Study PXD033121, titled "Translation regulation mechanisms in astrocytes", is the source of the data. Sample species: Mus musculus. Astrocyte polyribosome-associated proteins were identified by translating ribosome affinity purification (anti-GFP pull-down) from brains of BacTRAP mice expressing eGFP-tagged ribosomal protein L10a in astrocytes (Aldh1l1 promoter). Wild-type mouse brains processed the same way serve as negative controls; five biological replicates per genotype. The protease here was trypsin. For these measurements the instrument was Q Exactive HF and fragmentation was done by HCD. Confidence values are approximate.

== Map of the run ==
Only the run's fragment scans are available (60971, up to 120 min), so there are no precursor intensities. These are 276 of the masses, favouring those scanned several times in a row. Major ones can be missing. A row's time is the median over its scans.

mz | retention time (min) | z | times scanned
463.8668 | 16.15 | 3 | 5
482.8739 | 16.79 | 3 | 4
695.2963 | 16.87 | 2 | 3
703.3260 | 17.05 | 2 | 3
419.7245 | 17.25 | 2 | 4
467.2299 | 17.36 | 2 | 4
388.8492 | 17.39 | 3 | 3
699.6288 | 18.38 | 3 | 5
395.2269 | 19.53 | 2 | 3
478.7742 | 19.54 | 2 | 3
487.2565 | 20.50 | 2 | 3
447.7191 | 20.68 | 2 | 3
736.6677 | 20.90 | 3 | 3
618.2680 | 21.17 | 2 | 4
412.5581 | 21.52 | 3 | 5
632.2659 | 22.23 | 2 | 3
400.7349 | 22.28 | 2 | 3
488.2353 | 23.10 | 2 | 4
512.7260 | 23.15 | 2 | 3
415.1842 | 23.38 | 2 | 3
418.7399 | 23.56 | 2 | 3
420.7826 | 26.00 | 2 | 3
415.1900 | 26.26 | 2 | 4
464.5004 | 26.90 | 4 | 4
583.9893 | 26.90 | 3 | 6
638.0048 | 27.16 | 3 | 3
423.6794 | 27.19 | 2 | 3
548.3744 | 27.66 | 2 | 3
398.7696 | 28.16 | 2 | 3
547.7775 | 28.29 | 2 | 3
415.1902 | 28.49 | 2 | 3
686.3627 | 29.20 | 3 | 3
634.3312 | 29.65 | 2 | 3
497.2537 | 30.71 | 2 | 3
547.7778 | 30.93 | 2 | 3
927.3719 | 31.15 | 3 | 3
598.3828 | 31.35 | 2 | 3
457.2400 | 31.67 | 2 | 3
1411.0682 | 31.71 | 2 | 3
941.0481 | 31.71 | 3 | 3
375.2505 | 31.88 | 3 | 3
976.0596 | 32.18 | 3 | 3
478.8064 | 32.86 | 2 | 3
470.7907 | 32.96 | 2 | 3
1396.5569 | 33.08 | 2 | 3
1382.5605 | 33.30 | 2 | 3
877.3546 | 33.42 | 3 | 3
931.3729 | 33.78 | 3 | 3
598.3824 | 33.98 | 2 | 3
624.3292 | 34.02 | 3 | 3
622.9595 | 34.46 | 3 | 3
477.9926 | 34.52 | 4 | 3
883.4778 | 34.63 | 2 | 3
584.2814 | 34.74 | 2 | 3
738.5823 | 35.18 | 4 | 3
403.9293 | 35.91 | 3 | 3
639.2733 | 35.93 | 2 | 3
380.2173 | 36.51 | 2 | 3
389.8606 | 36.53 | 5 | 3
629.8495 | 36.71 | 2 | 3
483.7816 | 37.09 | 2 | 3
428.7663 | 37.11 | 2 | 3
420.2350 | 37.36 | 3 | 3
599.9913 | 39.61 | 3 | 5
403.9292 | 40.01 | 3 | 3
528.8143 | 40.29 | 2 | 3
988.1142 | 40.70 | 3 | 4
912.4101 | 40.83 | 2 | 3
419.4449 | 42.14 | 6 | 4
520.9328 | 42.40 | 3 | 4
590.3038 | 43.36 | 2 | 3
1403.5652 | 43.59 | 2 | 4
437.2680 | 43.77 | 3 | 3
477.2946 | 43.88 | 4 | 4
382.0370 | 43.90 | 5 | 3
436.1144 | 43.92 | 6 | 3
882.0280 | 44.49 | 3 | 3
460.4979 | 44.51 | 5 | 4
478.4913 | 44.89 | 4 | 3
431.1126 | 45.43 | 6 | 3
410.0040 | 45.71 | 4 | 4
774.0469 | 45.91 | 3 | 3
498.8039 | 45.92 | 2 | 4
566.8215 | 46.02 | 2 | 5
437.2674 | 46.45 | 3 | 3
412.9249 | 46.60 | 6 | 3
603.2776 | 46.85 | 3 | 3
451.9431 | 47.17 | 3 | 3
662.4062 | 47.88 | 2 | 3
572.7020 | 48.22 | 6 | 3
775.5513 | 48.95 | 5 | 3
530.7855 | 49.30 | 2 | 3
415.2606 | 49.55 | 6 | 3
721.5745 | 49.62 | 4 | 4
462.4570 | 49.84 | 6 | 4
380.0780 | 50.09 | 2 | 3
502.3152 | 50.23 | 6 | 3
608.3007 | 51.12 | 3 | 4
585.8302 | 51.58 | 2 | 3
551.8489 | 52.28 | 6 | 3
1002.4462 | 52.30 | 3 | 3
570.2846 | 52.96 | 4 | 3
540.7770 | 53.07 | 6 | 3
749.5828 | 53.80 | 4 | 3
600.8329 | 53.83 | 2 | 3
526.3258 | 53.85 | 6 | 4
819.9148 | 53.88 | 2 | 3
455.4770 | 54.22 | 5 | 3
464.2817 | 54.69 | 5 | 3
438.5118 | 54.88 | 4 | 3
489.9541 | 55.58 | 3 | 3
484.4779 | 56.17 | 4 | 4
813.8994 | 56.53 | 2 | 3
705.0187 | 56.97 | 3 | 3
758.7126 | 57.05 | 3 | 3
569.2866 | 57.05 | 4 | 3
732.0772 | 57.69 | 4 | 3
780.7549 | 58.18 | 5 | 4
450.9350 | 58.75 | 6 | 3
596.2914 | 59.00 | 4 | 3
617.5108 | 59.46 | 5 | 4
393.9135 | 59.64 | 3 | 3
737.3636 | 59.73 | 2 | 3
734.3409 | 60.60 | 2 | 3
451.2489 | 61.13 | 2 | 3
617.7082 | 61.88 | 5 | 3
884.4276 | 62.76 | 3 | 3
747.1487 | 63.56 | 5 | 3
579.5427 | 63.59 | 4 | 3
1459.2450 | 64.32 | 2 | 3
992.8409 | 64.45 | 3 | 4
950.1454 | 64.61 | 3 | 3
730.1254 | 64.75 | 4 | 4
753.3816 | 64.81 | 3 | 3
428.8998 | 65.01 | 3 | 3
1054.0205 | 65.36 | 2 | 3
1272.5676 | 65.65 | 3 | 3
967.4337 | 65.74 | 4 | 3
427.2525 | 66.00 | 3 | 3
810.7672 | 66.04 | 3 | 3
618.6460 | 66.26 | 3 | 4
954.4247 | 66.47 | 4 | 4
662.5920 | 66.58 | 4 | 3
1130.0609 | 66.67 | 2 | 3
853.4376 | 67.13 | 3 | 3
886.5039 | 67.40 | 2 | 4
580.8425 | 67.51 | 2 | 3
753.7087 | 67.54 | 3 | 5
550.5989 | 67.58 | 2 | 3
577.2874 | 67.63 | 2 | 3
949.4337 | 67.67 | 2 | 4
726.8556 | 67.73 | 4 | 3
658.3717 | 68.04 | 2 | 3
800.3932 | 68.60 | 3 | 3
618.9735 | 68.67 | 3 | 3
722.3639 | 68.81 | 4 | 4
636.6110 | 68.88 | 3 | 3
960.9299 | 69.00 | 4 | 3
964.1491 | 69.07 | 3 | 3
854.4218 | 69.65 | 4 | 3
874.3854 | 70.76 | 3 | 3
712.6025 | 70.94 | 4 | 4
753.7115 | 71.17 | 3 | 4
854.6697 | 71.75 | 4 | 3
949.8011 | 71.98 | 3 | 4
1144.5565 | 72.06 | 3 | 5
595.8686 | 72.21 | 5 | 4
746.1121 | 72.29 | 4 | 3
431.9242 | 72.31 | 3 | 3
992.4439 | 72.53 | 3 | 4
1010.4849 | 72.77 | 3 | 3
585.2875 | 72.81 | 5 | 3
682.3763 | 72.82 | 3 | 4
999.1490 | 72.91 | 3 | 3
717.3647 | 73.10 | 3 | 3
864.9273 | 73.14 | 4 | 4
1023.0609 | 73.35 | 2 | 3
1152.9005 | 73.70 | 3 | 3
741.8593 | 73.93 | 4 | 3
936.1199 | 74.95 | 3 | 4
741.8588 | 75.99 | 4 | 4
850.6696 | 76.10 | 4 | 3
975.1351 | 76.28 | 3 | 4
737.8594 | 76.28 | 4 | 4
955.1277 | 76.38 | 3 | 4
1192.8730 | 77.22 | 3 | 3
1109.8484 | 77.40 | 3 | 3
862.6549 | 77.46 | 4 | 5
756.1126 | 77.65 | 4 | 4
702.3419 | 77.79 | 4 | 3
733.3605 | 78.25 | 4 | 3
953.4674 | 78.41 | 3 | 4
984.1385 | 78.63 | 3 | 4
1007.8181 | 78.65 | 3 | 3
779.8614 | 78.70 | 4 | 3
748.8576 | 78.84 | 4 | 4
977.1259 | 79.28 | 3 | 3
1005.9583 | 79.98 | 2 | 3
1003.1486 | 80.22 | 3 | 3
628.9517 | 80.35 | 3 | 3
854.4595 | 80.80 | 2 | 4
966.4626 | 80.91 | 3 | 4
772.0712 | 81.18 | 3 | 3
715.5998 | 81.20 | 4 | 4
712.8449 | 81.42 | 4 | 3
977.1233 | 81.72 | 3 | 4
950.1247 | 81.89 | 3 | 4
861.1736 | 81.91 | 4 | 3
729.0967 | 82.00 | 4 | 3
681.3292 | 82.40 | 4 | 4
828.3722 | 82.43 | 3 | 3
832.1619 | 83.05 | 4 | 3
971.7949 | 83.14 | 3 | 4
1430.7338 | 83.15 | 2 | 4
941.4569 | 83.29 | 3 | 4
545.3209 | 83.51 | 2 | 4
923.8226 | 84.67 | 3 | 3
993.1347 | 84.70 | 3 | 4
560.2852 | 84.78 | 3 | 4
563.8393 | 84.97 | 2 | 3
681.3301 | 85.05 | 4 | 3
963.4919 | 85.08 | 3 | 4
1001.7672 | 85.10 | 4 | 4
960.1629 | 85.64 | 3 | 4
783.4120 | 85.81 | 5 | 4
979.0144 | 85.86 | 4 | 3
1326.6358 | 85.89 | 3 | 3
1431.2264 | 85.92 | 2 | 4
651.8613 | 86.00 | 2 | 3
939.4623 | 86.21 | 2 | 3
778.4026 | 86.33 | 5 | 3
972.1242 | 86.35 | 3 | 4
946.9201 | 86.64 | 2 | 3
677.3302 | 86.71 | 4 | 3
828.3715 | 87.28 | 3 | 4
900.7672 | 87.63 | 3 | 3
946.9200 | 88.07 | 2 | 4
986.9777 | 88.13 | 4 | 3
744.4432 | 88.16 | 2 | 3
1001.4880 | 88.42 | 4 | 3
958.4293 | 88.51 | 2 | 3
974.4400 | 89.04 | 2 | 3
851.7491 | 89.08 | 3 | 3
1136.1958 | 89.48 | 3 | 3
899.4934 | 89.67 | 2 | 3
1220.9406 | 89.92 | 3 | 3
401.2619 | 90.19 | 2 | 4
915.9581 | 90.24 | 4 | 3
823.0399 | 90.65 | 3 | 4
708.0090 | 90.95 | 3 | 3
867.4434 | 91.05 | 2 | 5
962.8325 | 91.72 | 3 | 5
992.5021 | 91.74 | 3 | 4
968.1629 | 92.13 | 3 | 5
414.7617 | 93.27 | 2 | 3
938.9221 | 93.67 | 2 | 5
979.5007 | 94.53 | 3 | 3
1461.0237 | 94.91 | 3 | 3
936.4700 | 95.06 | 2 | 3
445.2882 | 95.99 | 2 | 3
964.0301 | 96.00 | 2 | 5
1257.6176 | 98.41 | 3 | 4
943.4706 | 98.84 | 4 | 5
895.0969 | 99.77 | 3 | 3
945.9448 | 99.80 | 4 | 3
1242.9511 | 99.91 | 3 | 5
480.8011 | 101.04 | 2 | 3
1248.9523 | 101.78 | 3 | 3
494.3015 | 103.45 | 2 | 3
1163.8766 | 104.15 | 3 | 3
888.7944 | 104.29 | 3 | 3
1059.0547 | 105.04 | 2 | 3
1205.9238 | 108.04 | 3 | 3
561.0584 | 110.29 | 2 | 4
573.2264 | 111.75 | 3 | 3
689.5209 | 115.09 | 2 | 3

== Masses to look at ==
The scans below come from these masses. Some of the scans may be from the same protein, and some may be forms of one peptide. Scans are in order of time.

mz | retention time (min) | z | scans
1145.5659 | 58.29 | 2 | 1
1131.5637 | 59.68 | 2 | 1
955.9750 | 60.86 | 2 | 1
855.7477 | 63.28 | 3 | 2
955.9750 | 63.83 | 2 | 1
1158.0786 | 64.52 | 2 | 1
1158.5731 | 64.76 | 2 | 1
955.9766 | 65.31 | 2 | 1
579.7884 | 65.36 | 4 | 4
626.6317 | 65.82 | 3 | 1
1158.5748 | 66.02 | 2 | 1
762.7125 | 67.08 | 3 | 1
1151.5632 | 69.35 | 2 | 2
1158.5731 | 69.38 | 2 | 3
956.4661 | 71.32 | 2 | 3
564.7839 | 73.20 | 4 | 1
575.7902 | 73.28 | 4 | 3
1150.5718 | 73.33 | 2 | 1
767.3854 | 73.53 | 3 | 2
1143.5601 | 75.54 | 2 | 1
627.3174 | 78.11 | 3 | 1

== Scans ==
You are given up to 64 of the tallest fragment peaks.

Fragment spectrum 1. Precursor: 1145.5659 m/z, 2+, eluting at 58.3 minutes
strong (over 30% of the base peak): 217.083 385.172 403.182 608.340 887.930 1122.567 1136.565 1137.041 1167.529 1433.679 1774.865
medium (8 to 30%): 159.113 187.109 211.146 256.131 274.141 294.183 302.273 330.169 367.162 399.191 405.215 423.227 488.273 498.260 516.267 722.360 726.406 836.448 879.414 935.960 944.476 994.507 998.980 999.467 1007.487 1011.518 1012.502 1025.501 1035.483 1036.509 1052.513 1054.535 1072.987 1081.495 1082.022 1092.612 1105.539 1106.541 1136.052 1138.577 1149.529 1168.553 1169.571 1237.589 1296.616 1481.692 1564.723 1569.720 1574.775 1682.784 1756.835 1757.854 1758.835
Interpretation: SVSELPIMHQDW(diox)LNGKEFK
Chance of being right: 85%
Other possibilities: something unlisted 15%
Source protein: Ig gamma-1 chain C region secreted form (Ighg1, P01868)
Assigned peaks: a_2 (159.113) | b_2 (187.109) | int LP (211.146) | int SE (217.083) | b_3-H2O (256.131) | b_3 (274.141) | y_2 (294.183) | int SEL (330.169) | b_4-H2O (385.172) | b_4 (403.182) | y_3-H2O (405.215) | y_3 (423.227) | a_5 (488.273) | b_5-H2O (498.260) | b_5 (516.267) | y_5 (608.340) | b_7 (726.406) | y_14-NH3++ (879.414) | y_14++ (887.930) | y_15-NH3++ (935.960) | y_15++ (944.476) | b_9 (994.507) | b_17++ (998.980) | y_8-NH3 (1036.509) | y_17++ (1052.513) | b_10-NH3 (1105.539) | b_10-NH3 isotope (1106.541) | b_10 (1122.567) | prec-H2O++ (1136.565) | prec-NH3++ (1137.041) | y_9 (1168.553) | b_11 (1237.589) | y_10 (1296.616) | y_11 (1433.679) | y_12 (1564.723) | b_14 (1682.784) | y_14-H2O (1756.835) | y_14-NH3 (1757.854) | y_14 (1774.865)

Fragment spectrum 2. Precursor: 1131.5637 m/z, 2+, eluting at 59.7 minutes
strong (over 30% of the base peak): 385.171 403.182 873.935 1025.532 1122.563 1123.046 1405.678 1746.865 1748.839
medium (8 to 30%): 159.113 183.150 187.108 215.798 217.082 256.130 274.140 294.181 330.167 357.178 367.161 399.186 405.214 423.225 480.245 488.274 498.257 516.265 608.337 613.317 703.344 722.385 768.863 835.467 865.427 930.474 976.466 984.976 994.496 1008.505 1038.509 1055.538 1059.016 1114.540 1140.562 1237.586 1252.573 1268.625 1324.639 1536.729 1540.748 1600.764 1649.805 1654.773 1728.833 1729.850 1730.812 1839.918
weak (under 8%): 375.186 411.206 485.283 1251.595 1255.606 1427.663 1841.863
Against scan 1, the neutral mass is about 28.00 Da lighter. Recurring here: scan 1's b_4, b_5, b_9, b_10, b_11, y_2, y_3 and y_5. Shifted by that mass, divided by the ion's charge: scan 1's b_14 to 1654.773, b_17++ to 984.976, y_9 to 1140.562, y_10 to 1268.625, y_11 to 1405.678.
Interpretation: SVSELPIMHQDW(kyn)LNGKEFK
Chance of being right: 90%
Other possibilities: none in contention
Source protein: Ig gamma-1 chain C region secreted form (Ighg1, P01868)
Assigned peaks: a_2 (159.113) | b_2 (187.108) | int SE (217.082) | b_3-H2O (256.130) | b_3 (274.140) | y_2 (294.181) | int SEL (330.167) | a_4 (375.186) | b_4-H2O (385.171) | b_4 (403.182) | y_3-H2O (405.214) | y_3 (423.225) | a_5 (488.274) | b_5-H2O (498.257) | b_5 (516.265) | y_5 (608.337) | b_6 (613.317) | y_11++ (703.344) | y_6 (722.385) | y_12++ (768.863) | y_7 (835.467) | y_14-NH3++ (865.427) | y_14++ (873.935) | y_15++ (930.474) | b_17-NH3++ (976.466) | b_17++ (984.976) | b_9 (994.496) | y_8-NH3 (1008.505) | y_8 (1025.532) | y_17++ (1038.509) | b_10 (1122.563) | prec-NH3++ (1123.046) | y_9 (1140.562) | b_11 (1237.586) | y_10-NH3 (1251.595) | y_10 (1268.625) | y_11 (1405.678) | b_12 (1427.663) | y_12 (1536.729) | b_13 (1540.748) | y_13 (1649.805) | b_14 (1654.773) | y_14-H2O (1728.833) | y_14-NH3 (1729.850) | y_14 (1746.865) | b_16 (1839.918)

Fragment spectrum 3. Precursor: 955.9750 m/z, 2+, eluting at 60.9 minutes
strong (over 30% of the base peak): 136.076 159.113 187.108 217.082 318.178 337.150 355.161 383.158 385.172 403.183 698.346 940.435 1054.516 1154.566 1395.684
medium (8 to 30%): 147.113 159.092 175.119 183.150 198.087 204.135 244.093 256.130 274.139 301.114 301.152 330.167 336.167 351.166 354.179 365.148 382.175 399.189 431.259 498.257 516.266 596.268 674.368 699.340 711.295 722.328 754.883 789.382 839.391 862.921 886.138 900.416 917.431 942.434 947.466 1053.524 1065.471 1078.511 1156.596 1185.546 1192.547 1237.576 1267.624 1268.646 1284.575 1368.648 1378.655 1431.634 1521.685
Interpretation: unassigned

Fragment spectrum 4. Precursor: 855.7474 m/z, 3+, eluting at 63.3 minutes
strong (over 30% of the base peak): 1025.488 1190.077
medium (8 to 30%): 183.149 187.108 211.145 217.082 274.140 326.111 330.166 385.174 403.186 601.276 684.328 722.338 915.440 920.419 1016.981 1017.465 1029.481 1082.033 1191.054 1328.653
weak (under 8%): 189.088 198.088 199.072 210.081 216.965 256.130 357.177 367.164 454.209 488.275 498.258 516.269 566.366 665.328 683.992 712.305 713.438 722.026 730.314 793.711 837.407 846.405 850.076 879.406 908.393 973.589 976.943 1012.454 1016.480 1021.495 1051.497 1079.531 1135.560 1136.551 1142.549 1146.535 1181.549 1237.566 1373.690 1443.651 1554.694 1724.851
Relative to scan 1, this peptide measures about 275.10 Da heavier. The peaks in common include scan 1's b_2, b_3, b_4 and b_5. Shifted by that mass, divided by the ion's charge: scan 1's y_9 to 1443.651 (y_11 here), y_14++ to 1025.488 (y_16++ here), y_15++ to 1082.033 (y_17++ here), y_17++ to 1190.077 (y_19++ here).
Interpretation: SVSELPIMHQDWLNGKEFKC(triox)R
Chance of being right: 85%
Other possibilities: something unlisted 15%
Source protein: Ig gamma-1 chain C region secreted form (Ighg1, P01868)
Assigned peaks: int LP-CO (183.149) | b_2 (187.108) | int SE-CO (189.088) | int SE-H2O (199.072) | int LP (211.145) | int SE (217.082) | b_3-H2O (256.130) | b_3 (274.140) | y_2 (326.111) | int SEL (330.166) | b_4-H2O (385.174) | b_4 (403.186) | y_3 (454.209) | a_5 (488.275) | b_5-H2O (498.258) | b_5 (516.269) | y_4 (601.276) | y_5-H2O (712.305) | y_11++ (722.338) | y_5 (730.314) | y_19+++ (793.711) | prec-NH3+++ (850.076) | y_7 (915.440) | y_14++ (920.419) | y_15++ (976.943) | y_8-NH3 (1012.454) | y_16-H2O++ (1016.480) | y_16-NH3++ (1016.981) | y_16++ (1025.488) | y_8 (1029.481) | y_17++ (1082.033) | y_9 (1142.549) | y_18++ (1146.535) | y_19-NH3++ (1181.549) | y_19++ (1190.077) | y_10 (1328.653) | y_11 (1443.651) | y_12-NH3 (1554.694)

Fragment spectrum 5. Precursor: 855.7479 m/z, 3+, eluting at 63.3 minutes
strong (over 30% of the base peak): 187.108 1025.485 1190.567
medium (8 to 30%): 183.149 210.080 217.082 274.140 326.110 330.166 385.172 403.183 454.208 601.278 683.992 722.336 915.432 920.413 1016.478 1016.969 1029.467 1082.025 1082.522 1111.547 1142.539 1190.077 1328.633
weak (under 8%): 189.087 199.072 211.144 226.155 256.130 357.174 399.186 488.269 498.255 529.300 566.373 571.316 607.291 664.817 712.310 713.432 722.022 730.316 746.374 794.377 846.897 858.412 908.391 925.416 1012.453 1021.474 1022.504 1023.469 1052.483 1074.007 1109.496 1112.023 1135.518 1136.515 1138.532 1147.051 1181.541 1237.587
Same precursor as scan 4 and at about the same time. Recurring here: that scan's y_7, y_8, y_10, y_11++, y_14++, y_16++, y_17++ and y_19++.
Interpretation: SVSELPIMHQDWLNGKEFKC(triox)R
Chance of being right: 90%
Other possibilities: none in contention
Source protein: Ig gamma-1 chain C region secreted form (Ighg1, P01868)
Assigned peaks: int LP-CO (183.149) | b_2 (187.108) | int SE-CO (189.087) | int SE-H2O (199.072) | int LP (211.144) | int SE (217.082) | b_3-H2O (256.130) | b_3 (274.140) | y_2 (326.110) | int SEL (330.166) | b_4-H2O (385.172) | b_4 (403.183) | y_3 (454.208) | b_5-H2O (498.255) | y_4 (601.278) | y_10++ (664.817) | y_5-H2O (712.310) | y_11++ (722.336) | y_5 (730.316) | y_6 (858.412) | y_7 (915.432) | y_14++ (920.413) | y_8-NH3 (1012.453) | y_16-H2O++ (1016.478) | y_16-NH3++ (1016.969) | y_16++ (1025.485) | y_8 (1029.467) | y_17++ (1082.025) | y_17++ isotope (1082.522) | b_19-H2O++ (1111.547) | y_19-NH3++ (1181.541) | y_19++ (1190.077) | b_11 (1237.587) | y_10 (1328.633)

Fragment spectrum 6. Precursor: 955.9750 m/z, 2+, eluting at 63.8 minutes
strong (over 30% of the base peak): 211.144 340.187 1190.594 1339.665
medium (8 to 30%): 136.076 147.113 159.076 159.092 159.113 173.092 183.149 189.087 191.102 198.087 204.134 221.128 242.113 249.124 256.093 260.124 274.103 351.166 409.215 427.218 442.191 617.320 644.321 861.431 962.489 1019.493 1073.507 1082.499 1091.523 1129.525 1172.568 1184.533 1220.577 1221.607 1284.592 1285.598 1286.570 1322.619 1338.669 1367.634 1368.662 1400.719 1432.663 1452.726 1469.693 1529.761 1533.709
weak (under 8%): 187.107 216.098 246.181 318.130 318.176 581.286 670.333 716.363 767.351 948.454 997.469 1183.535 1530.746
Interpretation: SVSE(cam)LPIMHQDWLNGK
Chance of being right: 25%
Other possibilities: (cam)-SVSELPIMHQDWLNGK 10%; something unlisted 65%
Source protein: Ig gamma-1 chain C region secreted form (Ighg1, P01868), if the peptide is right
Assigned peaks (first sequence): y_1 (147.113) | imm(W) (159.092) | a_2 (159.113) | b_2 (187.107) | y_2 (204.134) | y_3 (318.176) | b_4-H2O (442.191) | b_10-H2O++ (581.286) | b_6 (670.333) | y_8 (997.469) | y_11 (1338.669)

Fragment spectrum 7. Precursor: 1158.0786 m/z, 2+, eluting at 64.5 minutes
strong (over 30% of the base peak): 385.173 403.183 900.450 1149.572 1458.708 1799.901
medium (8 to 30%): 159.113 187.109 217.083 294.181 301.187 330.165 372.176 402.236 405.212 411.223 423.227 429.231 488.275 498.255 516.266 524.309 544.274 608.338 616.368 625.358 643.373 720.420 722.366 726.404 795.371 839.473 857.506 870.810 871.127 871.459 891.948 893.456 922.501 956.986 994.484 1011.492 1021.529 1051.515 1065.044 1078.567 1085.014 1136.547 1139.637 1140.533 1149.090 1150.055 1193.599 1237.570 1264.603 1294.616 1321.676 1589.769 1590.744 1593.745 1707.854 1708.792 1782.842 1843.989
Interpretation: SVSELPIMHQDWLNGK(cam)EFK
Chance of being right: 45%
Other possibilities: SVSELPIMHQD(cam)WLNGKEFK 15%; something unlisted 40%
Source protein: Ig gamma-1 chain C region secreted form (Ighg1, P01868), if the peptide is right
Assigned peaks (first sequence): a_2 (159.113) | b_2 (187.109) | int SE (217.083) | y_2 (294.181) | int SEL (330.165) | b_4-H2O (385.173) | b_4 (403.183) | y_3-H2O (405.212) | y_3 (423.227) | a_5 (488.275) | b_5-H2O (498.255) | b_5 (516.266) | y_4 (608.338) | b_7 (726.404) | y_12++ (795.371) | y_14-NH3++ (891.948) | y_14++ (900.450) | y_15++ (956.986) | b_9 (994.484) | b_17++ (1011.492) | y_16++ (1021.529) | y_17++ (1065.044) | y_8 (1078.567) | b_18++ (1085.014) | prec-H2O++ (1149.090) | prec-NH3++ (1149.572) | y_9 (1193.599) | b_11 (1237.570) | y_10 (1321.676) | y_11 (1458.708) | y_12 (1589.769) | y_14-NH3 (1782.842) | y_14 (1799.901)

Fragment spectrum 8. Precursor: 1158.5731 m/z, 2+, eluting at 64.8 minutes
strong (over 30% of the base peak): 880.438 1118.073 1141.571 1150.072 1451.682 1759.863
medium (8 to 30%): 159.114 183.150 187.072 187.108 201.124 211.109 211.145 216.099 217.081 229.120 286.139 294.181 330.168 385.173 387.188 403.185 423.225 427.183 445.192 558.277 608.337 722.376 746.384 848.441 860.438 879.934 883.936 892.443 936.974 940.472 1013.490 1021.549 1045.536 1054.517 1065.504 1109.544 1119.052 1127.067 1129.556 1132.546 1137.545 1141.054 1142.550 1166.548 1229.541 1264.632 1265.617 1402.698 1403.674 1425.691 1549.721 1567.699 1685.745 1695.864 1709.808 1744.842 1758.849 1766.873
Interpretation: (ac)-SVSELPIM(ox)HQDWLNGKEFK
Chance of being right: 40%
Other possibilities: something unlisted 60%
Source protein: Ig gamma-1 chain C region secreted form (Ighg1, P01868), if the peptide is right
Assigned peaks: a_2 (201.124) | b_2-H2O (211.109) | b_2 (229.120) | y_2 (294.181) | int SEL (330.168) | y_3 (423.225) | b_4-H2O (427.183) | b_4 (445.192) | b_5 (558.277) | y_5 (608.337) | y_6 (722.376) | y_14++ (879.934) | y_8 (1021.549) | prec-NH3++ (1150.072) | y_10 (1264.632) | y_14 (1758.849)

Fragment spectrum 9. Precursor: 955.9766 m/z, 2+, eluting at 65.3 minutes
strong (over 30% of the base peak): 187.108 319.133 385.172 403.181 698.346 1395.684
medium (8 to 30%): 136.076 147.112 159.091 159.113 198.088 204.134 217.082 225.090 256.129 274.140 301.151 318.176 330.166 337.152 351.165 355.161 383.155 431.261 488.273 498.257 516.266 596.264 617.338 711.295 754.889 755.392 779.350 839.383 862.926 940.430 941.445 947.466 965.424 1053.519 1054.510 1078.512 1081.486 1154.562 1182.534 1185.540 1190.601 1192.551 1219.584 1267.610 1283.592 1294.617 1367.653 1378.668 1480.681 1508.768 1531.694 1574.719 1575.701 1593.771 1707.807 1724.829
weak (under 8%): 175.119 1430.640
Interpretation: SVSELPIMHQD(cam)WLNGK
Chance of being right: 45%
Other possibilities: SVSELPIMH(cam)QDWLNGK 25%; something unlisted 30%
Source protein: Ig gamma-1 chain C region secreted form (Ighg1, P01868), if the peptide is right
Assigned peaks (first sequence): y_1 (147.112) | imm(W) (159.091) | a_2 (159.113) | b_2 (187.108) | y_2 (204.134) | int SE (217.082) | b_3-H2O (256.129) | b_3 (274.140) | y_3-NH3 (301.151) | y_3 (318.176) | int SEL (330.166) | b_4-H2O (385.172) | b_4 (403.181) | y_4 (431.261) | a_5 (488.273) | b_5-H2O (498.257) | b_5 (516.266) | y_5 (617.338) | y_11++ (698.346) | y_12++ (754.889) | y_12++ isotope (755.392) | int PIMHQD(cam) (779.350) | y_14++ (862.926) | prec-NH3++ (947.466) | y_8 (1054.510) | y_9 (1185.540) | b_11 (1294.617) | y_11-NH3 (1378.668) | y_11 (1395.684) | b_12 (1480.681) | y_12 (1508.768) | b_13 (1593.771) | b_14 (1707.807) | y_14 (1724.829)

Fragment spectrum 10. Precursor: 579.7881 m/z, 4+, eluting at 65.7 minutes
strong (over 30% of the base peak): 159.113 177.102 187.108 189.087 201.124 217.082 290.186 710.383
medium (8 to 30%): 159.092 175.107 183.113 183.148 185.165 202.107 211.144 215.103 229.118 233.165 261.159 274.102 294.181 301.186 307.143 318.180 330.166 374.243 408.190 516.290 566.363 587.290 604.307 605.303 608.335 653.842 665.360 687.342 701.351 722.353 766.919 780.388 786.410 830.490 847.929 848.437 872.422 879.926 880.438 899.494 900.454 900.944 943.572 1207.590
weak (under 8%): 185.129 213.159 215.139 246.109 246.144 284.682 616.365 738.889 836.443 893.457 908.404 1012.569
Interpretation: SVSELPIMHQDWLNGK(cm)EFK
Chance of being right: 30%
Other possibilities: something unlisted 70%
Source protein: Ig gamma-1 chain C region secreted form (Ighg1, P01868), if the peptide is right
Assigned peaks: imm(W) (159.092) | a_2 (159.113) | b_2 (187.108) | a_3 (246.144) | y_2 (294.181) | y_6 (780.388) | y_14++ (900.944)

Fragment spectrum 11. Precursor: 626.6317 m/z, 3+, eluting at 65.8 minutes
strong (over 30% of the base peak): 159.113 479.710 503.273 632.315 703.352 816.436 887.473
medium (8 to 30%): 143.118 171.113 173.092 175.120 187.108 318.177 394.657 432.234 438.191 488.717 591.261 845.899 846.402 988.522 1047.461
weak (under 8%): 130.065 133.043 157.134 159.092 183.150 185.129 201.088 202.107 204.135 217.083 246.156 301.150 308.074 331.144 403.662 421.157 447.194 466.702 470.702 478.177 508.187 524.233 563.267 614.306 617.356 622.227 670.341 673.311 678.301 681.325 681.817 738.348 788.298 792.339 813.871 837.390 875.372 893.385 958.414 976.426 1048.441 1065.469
Interpretation: no confident match

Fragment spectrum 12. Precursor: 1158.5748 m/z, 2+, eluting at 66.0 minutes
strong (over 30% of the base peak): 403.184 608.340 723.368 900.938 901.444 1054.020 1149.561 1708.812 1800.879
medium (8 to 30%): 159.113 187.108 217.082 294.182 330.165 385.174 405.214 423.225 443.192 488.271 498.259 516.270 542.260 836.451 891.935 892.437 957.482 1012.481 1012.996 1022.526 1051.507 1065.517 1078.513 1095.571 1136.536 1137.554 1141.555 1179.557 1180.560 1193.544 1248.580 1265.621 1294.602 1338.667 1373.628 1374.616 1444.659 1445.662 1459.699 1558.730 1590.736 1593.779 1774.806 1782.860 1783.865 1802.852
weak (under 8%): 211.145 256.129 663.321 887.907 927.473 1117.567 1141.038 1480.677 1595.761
Interpretation: not identified

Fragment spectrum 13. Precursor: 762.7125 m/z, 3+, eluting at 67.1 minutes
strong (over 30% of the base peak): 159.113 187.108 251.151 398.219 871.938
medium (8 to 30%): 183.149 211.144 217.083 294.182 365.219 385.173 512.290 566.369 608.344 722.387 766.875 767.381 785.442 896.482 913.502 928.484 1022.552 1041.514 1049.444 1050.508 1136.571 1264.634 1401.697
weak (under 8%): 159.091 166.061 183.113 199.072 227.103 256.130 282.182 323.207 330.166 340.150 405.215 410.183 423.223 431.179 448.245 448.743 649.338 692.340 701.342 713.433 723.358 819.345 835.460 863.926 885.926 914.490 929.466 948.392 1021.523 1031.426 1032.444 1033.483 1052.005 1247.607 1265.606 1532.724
Compared with scan 1, the neutral mass is about 4.00 Da lighter. Shared peaks include scan 1's b_2, y_2, y_3 and y_5. Shifted by that mass, divided by the ion's charge: scan 1's y_17++ to 1050.508.
Interpretation: SVS(fo)ELPIMHQDWLNGKEFK
Chance of being right: 70%
Other possibilities: something unlisted 30%
Source protein: Ig gamma-1 chain C region secreted form (Ighg1, P01868), if the peptide is right
Assigned peaks: imm(W) (159.091) | a_2 (159.113) | int LP-CO (183.149) | b_2 (187.108) | int LP (211.144) | y_2 (294.182) | y_3-H2O (405.215) | y_3 (423.223) | b_4 (431.179) | y_5 (608.344) | y_11-H2O++ (692.340) | y_11++ (701.342) | y_6 (722.387) | y_12++ (766.875) | y_12++ isotope (767.381) | y_7 (835.460) | y_14++ (871.938) | y_15++ (928.484) | y_17-H2O++ (1041.514) | y_17++ (1050.508) | y_9 (1136.571) | y_10-NH3 (1247.607) | y_10 (1264.634) | b_11 (1265.606) | y_11 (1401.697) | y_12 (1532.724)

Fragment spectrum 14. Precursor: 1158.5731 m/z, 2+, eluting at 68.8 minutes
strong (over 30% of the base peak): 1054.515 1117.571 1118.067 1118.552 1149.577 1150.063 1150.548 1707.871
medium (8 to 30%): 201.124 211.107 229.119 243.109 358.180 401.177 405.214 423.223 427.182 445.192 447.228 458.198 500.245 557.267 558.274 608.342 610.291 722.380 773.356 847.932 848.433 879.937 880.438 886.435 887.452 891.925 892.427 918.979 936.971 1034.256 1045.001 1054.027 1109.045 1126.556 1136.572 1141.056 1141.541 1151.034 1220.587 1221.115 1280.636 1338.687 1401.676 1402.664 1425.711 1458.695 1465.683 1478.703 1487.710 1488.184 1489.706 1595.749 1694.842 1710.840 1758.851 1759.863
Interpretation: (ac)-SVSELPIM(ox)HQDWLNGKEFK
Chance of being right: 35%
Other possibilities: something unlisted 65%
Source protein: Ig gamma-1 chain C region secreted form (Ighg1, P01868), if the peptide is right
Assigned peaks: a_2 (201.124) | b_2-H2O (211.107) | b_2 (229.119) | int PIM(ox) (358.180) | y_3-H2O (405.214) | y_3 (423.223) | b_4-H2O (427.182) | b_4 (445.192) | b_5 (558.274) | y_5 (608.342) | y_6 (722.380) | y_14-CH4SO++ (847.932) | y_14-CH4SO++ isotope (848.433) | y_14++ (879.937) | y_14++ isotope (880.438) | y_9-H2O (1118.552) | y_9 (1136.572) | prec-H2O++ (1149.577) | prec-NH3++ (1150.063) | y_11 (1401.676) | y_14 (1758.851) | y_14 isotope (1759.863)

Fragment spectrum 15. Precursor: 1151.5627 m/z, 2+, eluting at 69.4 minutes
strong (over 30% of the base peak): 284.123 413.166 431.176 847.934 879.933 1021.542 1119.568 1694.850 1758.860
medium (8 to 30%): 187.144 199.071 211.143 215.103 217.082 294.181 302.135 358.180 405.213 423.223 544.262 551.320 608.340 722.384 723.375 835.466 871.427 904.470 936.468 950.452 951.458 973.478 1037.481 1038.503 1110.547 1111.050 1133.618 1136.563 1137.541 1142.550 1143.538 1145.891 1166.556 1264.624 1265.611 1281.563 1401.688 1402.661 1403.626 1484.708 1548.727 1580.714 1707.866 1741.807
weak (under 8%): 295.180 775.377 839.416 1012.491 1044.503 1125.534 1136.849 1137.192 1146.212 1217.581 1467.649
Compared with scan 1, the neutral mass is about 11.99 Da heavier. Shared peaks include scan 1's y_2, y_3 and y_5.
Interpretation: (fo)-SVSELPIM(ox)HQDWLNGKEFK
Chance of being right: 75%
Other possibilities: S(fo)VSELPIM(ox)HQDWLNGKEFK 10%
Source protein: Ig gamma-1 chain C region secreted form (Ighg1, P01868)
Assigned peaks (first sequence): int SE-H2O (199.071) | int LP (211.143) | b_2 (215.103) | int SE (217.082) | b_3-H2O (284.123) | y_2 (294.181) | b_3 (302.135) | int PIM(ox) (358.180) | y_3-H2O (405.213) | b_4-H2O (413.166) | y_3 (423.223) | b_4 (431.176) | b_5 (544.262) | y_4 (551.320) | y_5 (608.340) | y_6 (722.384) | y_7 (835.466) | y_14-CH4SO++ (847.934) | y_14-NH3++ (871.427) | y_14++ (879.933) | y_15-CH4SO++ (904.470) | y_15++ (936.468) | y_8 (1021.542) | b_9 (1038.503) | y_17++ (1044.503) | y_9-NH3 (1119.568) | y_9 (1136.563) | prec-H2O++ (1142.550) | b_10 (1166.556) | b_11-CH4SO (1217.581) | y_10 (1264.624) | b_11 (1281.563) | y_11 (1401.688) | b_12 (1467.649) | y_12 (1548.727) | b_13 (1580.714) | y_14-NH3 (1741.807) | y_14 (1758.860)

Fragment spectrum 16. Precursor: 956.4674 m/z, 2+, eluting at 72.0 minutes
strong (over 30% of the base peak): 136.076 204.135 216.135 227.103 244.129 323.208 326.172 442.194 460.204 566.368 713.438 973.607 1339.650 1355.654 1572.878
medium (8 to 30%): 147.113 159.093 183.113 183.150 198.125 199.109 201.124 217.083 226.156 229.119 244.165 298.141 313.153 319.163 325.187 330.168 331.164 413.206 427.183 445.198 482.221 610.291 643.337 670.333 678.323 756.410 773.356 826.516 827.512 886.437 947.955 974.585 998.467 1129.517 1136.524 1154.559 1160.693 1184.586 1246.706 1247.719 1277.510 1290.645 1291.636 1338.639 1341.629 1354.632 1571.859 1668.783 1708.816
Interpretation: unknown

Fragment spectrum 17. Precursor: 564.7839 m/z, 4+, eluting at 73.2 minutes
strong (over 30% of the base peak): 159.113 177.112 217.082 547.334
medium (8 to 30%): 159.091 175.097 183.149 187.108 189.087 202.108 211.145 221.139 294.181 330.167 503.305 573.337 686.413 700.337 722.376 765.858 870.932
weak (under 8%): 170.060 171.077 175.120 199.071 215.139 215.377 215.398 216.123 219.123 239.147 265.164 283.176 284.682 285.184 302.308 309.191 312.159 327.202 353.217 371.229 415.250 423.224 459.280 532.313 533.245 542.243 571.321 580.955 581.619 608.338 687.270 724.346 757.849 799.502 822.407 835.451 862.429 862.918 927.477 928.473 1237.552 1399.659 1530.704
Against scan 2, this peptide measures about 6.01 Da lighter. Shared peaks include that scan's b_2, y_2, y_3, y_5, y_6 and y_7. Moved by the same mass, divided by the ion's charge: scan 2's y_11 to 1399.659, y_11++ to 700.337, y_12 to 1530.704, y_12++ to 765.858, y_14++ to 870.932.
Interpretation: SVSELPIMHQD(-h2o)W(ox)LNGKEFK
Chance of being right: 55%
Other possibilities: SVSELPIMH(ox)QD(-h2o)WLNGKEFK 25%; SVSELPIM(ox)HQD(-h2o)WLNGKEFK 5%
Source protein: Ig gamma-1 chain C region secreted form (Ighg1, P01868)
Assigned peaks (first sequence): imm(W) (159.091) | a_2 (159.113) | b_2 (187.108) | y_2 (294.181) | int SEL (330.167) | y_3 (423.224) | y_14+++ (580.955) | y_5 (608.338) | y_11++ (700.337) | y_6 (722.376) | y_12++ (765.858) | y_13++ (822.407) | y_7 (835.451) | y_14-NH3++ (862.429) | y_14++ (870.932) | y_15++ (927.477) | y_11 (1399.659) | y_12 (1530.704)

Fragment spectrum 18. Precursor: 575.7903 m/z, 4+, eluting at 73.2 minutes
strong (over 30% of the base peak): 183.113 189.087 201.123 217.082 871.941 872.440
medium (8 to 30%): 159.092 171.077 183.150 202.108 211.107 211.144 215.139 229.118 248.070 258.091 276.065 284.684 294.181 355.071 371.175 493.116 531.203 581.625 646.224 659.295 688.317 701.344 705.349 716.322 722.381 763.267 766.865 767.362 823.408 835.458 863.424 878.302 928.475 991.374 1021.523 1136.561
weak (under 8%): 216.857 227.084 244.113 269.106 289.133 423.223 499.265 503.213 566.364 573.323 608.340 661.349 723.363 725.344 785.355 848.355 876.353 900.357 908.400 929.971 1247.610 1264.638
Against scan 1, the neutral mass is about 10.01 Da heavier. Shared peaks include scan 1's y_2, y_3 and y_5.
Interpretation: (ac)-SVSELPIMHQDWLNGKEFK
Chance of being right: 65%
Other possibilities: something unlisted 35%
Source protein: Ig gamma-1 chain C region secreted form (Ighg1, P01868), if the peptide is right
Assigned peaks: imm(W) (159.092) | a_2 (201.123) | b_2-H2O (211.107) | b_2 (229.118) | y_2 (294.181) | y_3 (423.223) | y_14+++ (581.625) | y_5 (608.340) | y_11++ (701.344) | y_6-NH3 (705.349) | y_6 (722.381) | y_12++ (766.865) | y_12++ isotope (767.362) | y_13++ (823.408) | y_7 (835.458) | y_14-NH3++ (863.424) | y_14++ (871.941) | y_14++ isotope (872.440) | y_15++ (928.475) | y_9 (1136.561) | y_10-NH3 (1247.610) | y_10 (1264.638)

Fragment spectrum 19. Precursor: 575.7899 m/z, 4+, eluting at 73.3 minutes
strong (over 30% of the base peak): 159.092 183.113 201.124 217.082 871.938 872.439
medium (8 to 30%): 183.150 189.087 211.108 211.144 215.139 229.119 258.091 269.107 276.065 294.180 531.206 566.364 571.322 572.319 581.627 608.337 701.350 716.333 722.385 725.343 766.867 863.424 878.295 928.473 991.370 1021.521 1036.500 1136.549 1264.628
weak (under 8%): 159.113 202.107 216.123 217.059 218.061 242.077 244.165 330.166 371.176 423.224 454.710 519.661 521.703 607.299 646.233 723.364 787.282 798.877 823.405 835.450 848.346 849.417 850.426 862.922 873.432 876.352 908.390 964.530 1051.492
Compared with scan 1, this peptide measures about 10.01 Da heavier. Shared peaks include that scan's y_2, y_3 and y_5.
Interpretation: (ac)-SVSELPIMHQDWLNGKEFK
Chance of being right: 70%
Other possibilities: something unlisted 30%
Source protein: Ig gamma-1 chain C region secreted form (Ighg1, P01868), if the peptide is right
Assigned peaks: imm(W) (159.092) | a_2 (201.124) | b_2-H2O (211.108) | b_2 (229.119) | y_2 (294.180) | int SEL (330.166) | y_3 (423.224) | y_14+++ (581.627) | int PIMHQ (607.299) | y_5 (608.337) | y_11++ (701.350) | y_6 (722.385) | y_12++ (766.867) | y_13++ (823.405) | y_14-H2O++ (862.922) | y_14-NH3++ (863.424) | y_14++ (871.938) | y_14++ isotope (872.439) | y_15++ (928.473) | b_9 (1036.500) | y_10 (1264.628)

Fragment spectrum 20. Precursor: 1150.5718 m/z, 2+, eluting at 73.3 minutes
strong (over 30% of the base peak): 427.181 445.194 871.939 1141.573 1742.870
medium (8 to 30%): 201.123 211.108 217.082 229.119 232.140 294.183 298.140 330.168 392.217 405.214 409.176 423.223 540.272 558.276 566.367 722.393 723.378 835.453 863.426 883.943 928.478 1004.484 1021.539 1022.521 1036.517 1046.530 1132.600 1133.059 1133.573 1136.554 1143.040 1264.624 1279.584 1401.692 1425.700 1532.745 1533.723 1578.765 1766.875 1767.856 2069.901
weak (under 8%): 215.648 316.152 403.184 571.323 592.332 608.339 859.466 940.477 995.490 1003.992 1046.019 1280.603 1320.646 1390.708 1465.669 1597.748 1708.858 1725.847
Relative to scan 1, this peptide measures about 10.01 Da heavier. The peaks in common include scan 1's y_2, y_3 and y_5. Shifted by that mass, divided by the ion's charge: scan 1's b_17++ to 1003.992.
Interpretation: (ac)-SVSELPIMHQDWLNGKEFK
Chance of being right: 80%
Other possibilities: something unlisted 20%
Source protein: Ig gamma-1 chain C region secreted form (Ighg1, P01868), if the peptide is right
Assigned peaks: a_2 (201.123) | b_2-H2O (211.108) | int SE (217.082) | b_2 (229.119) | y_2 (294.183) | b_3-H2O (298.140) | b_3 (316.152) | int SEL (330.168) | y_3-H2O (405.214) | y_3 (423.223) | b_4-H2O (427.181) | b_4 (445.194) | b_5-H2O (540.272) | b_5 (558.276) | y_5 (608.339) | y_6 (722.393) | y_7 (835.453) | y_14-NH3++ (863.426) | y_14++ (871.939) | y_15++ (928.478) | b_17-NH3++ (995.490) | b_17++ (1003.992) | y_8 (1021.539) | b_9 (1036.517) | y_9 (1136.554) | prec-H2O++ (1141.573) | y_10 (1264.624) | b_11 (1279.584) | y_11 (1401.692) | b_12 (1465.669) | y_12 (1532.745) | b_13 (1578.765) | y_14-NH3 (1725.847) | y_14 (1742.870)

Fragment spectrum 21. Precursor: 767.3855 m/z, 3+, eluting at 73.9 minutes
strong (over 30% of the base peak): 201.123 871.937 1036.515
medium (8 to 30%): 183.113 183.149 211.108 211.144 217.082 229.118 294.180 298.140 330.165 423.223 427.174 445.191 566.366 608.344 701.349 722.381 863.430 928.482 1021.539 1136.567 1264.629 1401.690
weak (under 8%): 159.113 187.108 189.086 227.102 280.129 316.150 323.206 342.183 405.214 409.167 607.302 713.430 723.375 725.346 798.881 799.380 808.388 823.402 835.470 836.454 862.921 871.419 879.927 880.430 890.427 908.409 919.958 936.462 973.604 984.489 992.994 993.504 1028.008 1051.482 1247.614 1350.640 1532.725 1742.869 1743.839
Relative to scan 1, this peptide measures about 10.02 Da heavier. Recurring here: scan 1's y_2, y_3 and y_5.
Interpretation: (ac)-SVSELPIMHQDWLNGKEFK
Chance of being right: 85%
Other possibilities: something unlisted 15%
Source protein: Ig gamma-1 chain C region secreted form (Ighg1, P01868)
Assigned peaks: int VS-CO (159.113) | int LP-CO (183.149) | int VS (187.108) | int SE-CO (189.086) | a_2 (201.123) | b_2-H2O (211.108) | int LP (211.144) | int SE (217.082) | b_2 (229.118) | y_2 (294.180) | b_3-H2O (298.140) | b_3 (316.150) | int SEL (330.165) | int PIM (342.183) | y_3-H2O (405.214) | y_3 (423.223) | b_4 (445.191) | int PIMHQ (607.302) | y_5 (608.344) | y_11++ (701.349) | y_6 (722.381) | y_13++ (823.402) | y_7 (835.470) | y_14-H2O++ (862.921) | y_14-NH3++ (863.430) | y_14++ (871.937) | y_15-NH3++ (919.958) | y_15++ (928.482) | y_16-NH3++ (984.489) | y_16++ (992.994) | y_16++ isotope (993.504) | y_8 (1021.539) | y_17-NH3++ (1028.008) | b_9 (1036.515) | y_9 (1136.567) | y_10-NH3 (1247.614) | y_10 (1264.629) | y_11 (1401.690) | y_12 (1532.725) | y_14 (1742.869)

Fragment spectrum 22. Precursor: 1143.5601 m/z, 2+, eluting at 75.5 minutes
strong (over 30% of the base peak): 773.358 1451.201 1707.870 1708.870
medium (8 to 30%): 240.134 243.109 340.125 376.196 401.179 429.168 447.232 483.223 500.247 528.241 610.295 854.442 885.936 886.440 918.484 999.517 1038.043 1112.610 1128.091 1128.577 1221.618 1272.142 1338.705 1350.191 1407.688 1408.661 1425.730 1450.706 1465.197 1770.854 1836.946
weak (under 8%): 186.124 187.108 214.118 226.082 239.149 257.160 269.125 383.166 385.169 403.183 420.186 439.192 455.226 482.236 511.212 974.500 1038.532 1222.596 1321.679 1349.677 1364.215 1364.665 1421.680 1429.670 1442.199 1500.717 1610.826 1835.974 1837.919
Interpretation: SVSELPIMHQDWLNGKEFK(fo)
Chance of being right: 15%
Other possibilities: SVSELPIMHQDWLNGK(fo)EFK 10%; something unlisted 75%
Source protein: Ig gamma-1 chain C region secreted form (Ighg1, P01868), if the peptide is right
Assigned peaks (first sequence): b_2 (187.108) | b_4-H2O (385.169) | b_4 (403.183) | b_11-H2O++ (610.295) | y_14++ (885.936) | y_14 (1770.854)

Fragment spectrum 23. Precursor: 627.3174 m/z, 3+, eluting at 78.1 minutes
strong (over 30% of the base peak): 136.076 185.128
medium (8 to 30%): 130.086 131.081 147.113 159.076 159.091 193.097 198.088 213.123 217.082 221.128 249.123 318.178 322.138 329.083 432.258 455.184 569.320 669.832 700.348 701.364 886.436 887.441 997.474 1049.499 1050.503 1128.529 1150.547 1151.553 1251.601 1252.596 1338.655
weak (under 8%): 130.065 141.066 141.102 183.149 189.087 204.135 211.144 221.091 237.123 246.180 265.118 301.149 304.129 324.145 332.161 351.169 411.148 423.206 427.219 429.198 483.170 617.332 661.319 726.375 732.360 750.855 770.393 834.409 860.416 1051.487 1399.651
Interpretation: (+26)-SVSELPIMHQDWLNGK
Chance of being right: 80%
Other possibilities: something unlisted 20%
Source protein: Ig gamma-1 chain C region secreted form (Ighg1, P01868), if the peptide is right
Assigned peaks: y_1-NH3 (130.086) | y_1 (147.113) | imm(W) (159.091) | a_2 (185.128) | y_2 (204.135) | b_2 (213.123) | y_3-NH3 (301.149) | y_3 (318.178) | int SELP (427.219) | b_4 (429.198) | y_5 (617.332) | y_11-NH3++ (661.319) | y_11++ (669.832) | y_12++ (726.375) | y_6 (732.360) | y_14++ (834.409) | y_7 (860.416) | y_8 (997.474) | y_9 (1128.529) | y_11 (1338.655)

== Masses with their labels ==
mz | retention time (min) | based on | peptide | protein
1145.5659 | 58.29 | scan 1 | SVSELPIMHQDW(diox)LNGKEFK | Ighg1
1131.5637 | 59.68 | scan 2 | SVSELPIMHQDW(kyn)LNGKEFK | Ighg1
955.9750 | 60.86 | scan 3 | not assigned | -
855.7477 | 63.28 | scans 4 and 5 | SVSELPIMHQDWLNGKEFKC(triox)R | Ighg1
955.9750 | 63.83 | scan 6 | SVSE(cam)LPIMHQDWLNGK (only a guess) | Ighg1, if the peptide is right
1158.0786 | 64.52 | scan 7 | SVSELPIMHQDWLNGK(cam)EFK (only a guess) | Ighg1, if the peptide is right
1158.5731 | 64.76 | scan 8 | (ac)-SVSELPIM(ox)HQDWLNGKEFK (only a guess) | Ighg1, if the peptide is right
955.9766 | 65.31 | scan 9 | SVSELPIMHQD(cam)WLNGK (only a guess) | Ighg1, if the peptide is right
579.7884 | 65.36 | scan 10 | SVSELPIMHQDWLNGK(cm)EFK (only a guess) | Ighg1, if the peptide is right
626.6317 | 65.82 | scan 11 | not assigned | -
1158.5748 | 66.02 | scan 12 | not assigned | -
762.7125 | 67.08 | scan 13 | SVS(fo)ELPIMHQDWLNGKEFK (uncertain) | Ighg1, if the peptide is right
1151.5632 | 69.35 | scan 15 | (fo)-SVSELPIM(ox)HQDWLNGKEFK (site uncertain) | Ighg1
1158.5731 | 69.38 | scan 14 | (ac)-SVSELPIM(ox)HQDWLNGKEFK (only a guess) | Ighg1, if the peptide is right
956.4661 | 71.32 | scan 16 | not assigned | -
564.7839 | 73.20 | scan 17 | SVSELPIMHQD(-h2o)W(ox)LNGKEFK (site uncertain) | Ighg1
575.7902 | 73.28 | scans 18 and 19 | (ac)-SVSELPIMHQDWLNGKEFK (uncertain) | Ighg1, if the peptide is right
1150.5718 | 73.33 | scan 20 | (ac)-SVSELPIMHQDWLNGKEFK (uncertain) | Ighg1, if the peptide is right
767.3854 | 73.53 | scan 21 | (ac)-SVSELPIMHQDWLNGKEFK | Ighg1
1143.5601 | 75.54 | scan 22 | SVSELPIMHQDWLNGKEFK(fo) (only a guess) | Ighg1, if the peptide is right
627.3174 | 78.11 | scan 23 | (+26)-SVSELPIMHQDWLNGK (uncertain) | Ighg1, if the peptide is right

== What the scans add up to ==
- Scans 1, 2, 4, 5, 15, 17 and 21: 2 peptides of Ig gamma-1 chain C region secreted form (Ighg1, P01868). These scans cover residues 179-199 of its 324 residues. Scans 6, 7, 8, 9, 10, 13, 14, 18, 19, 20, 22 and 23 may belong here too.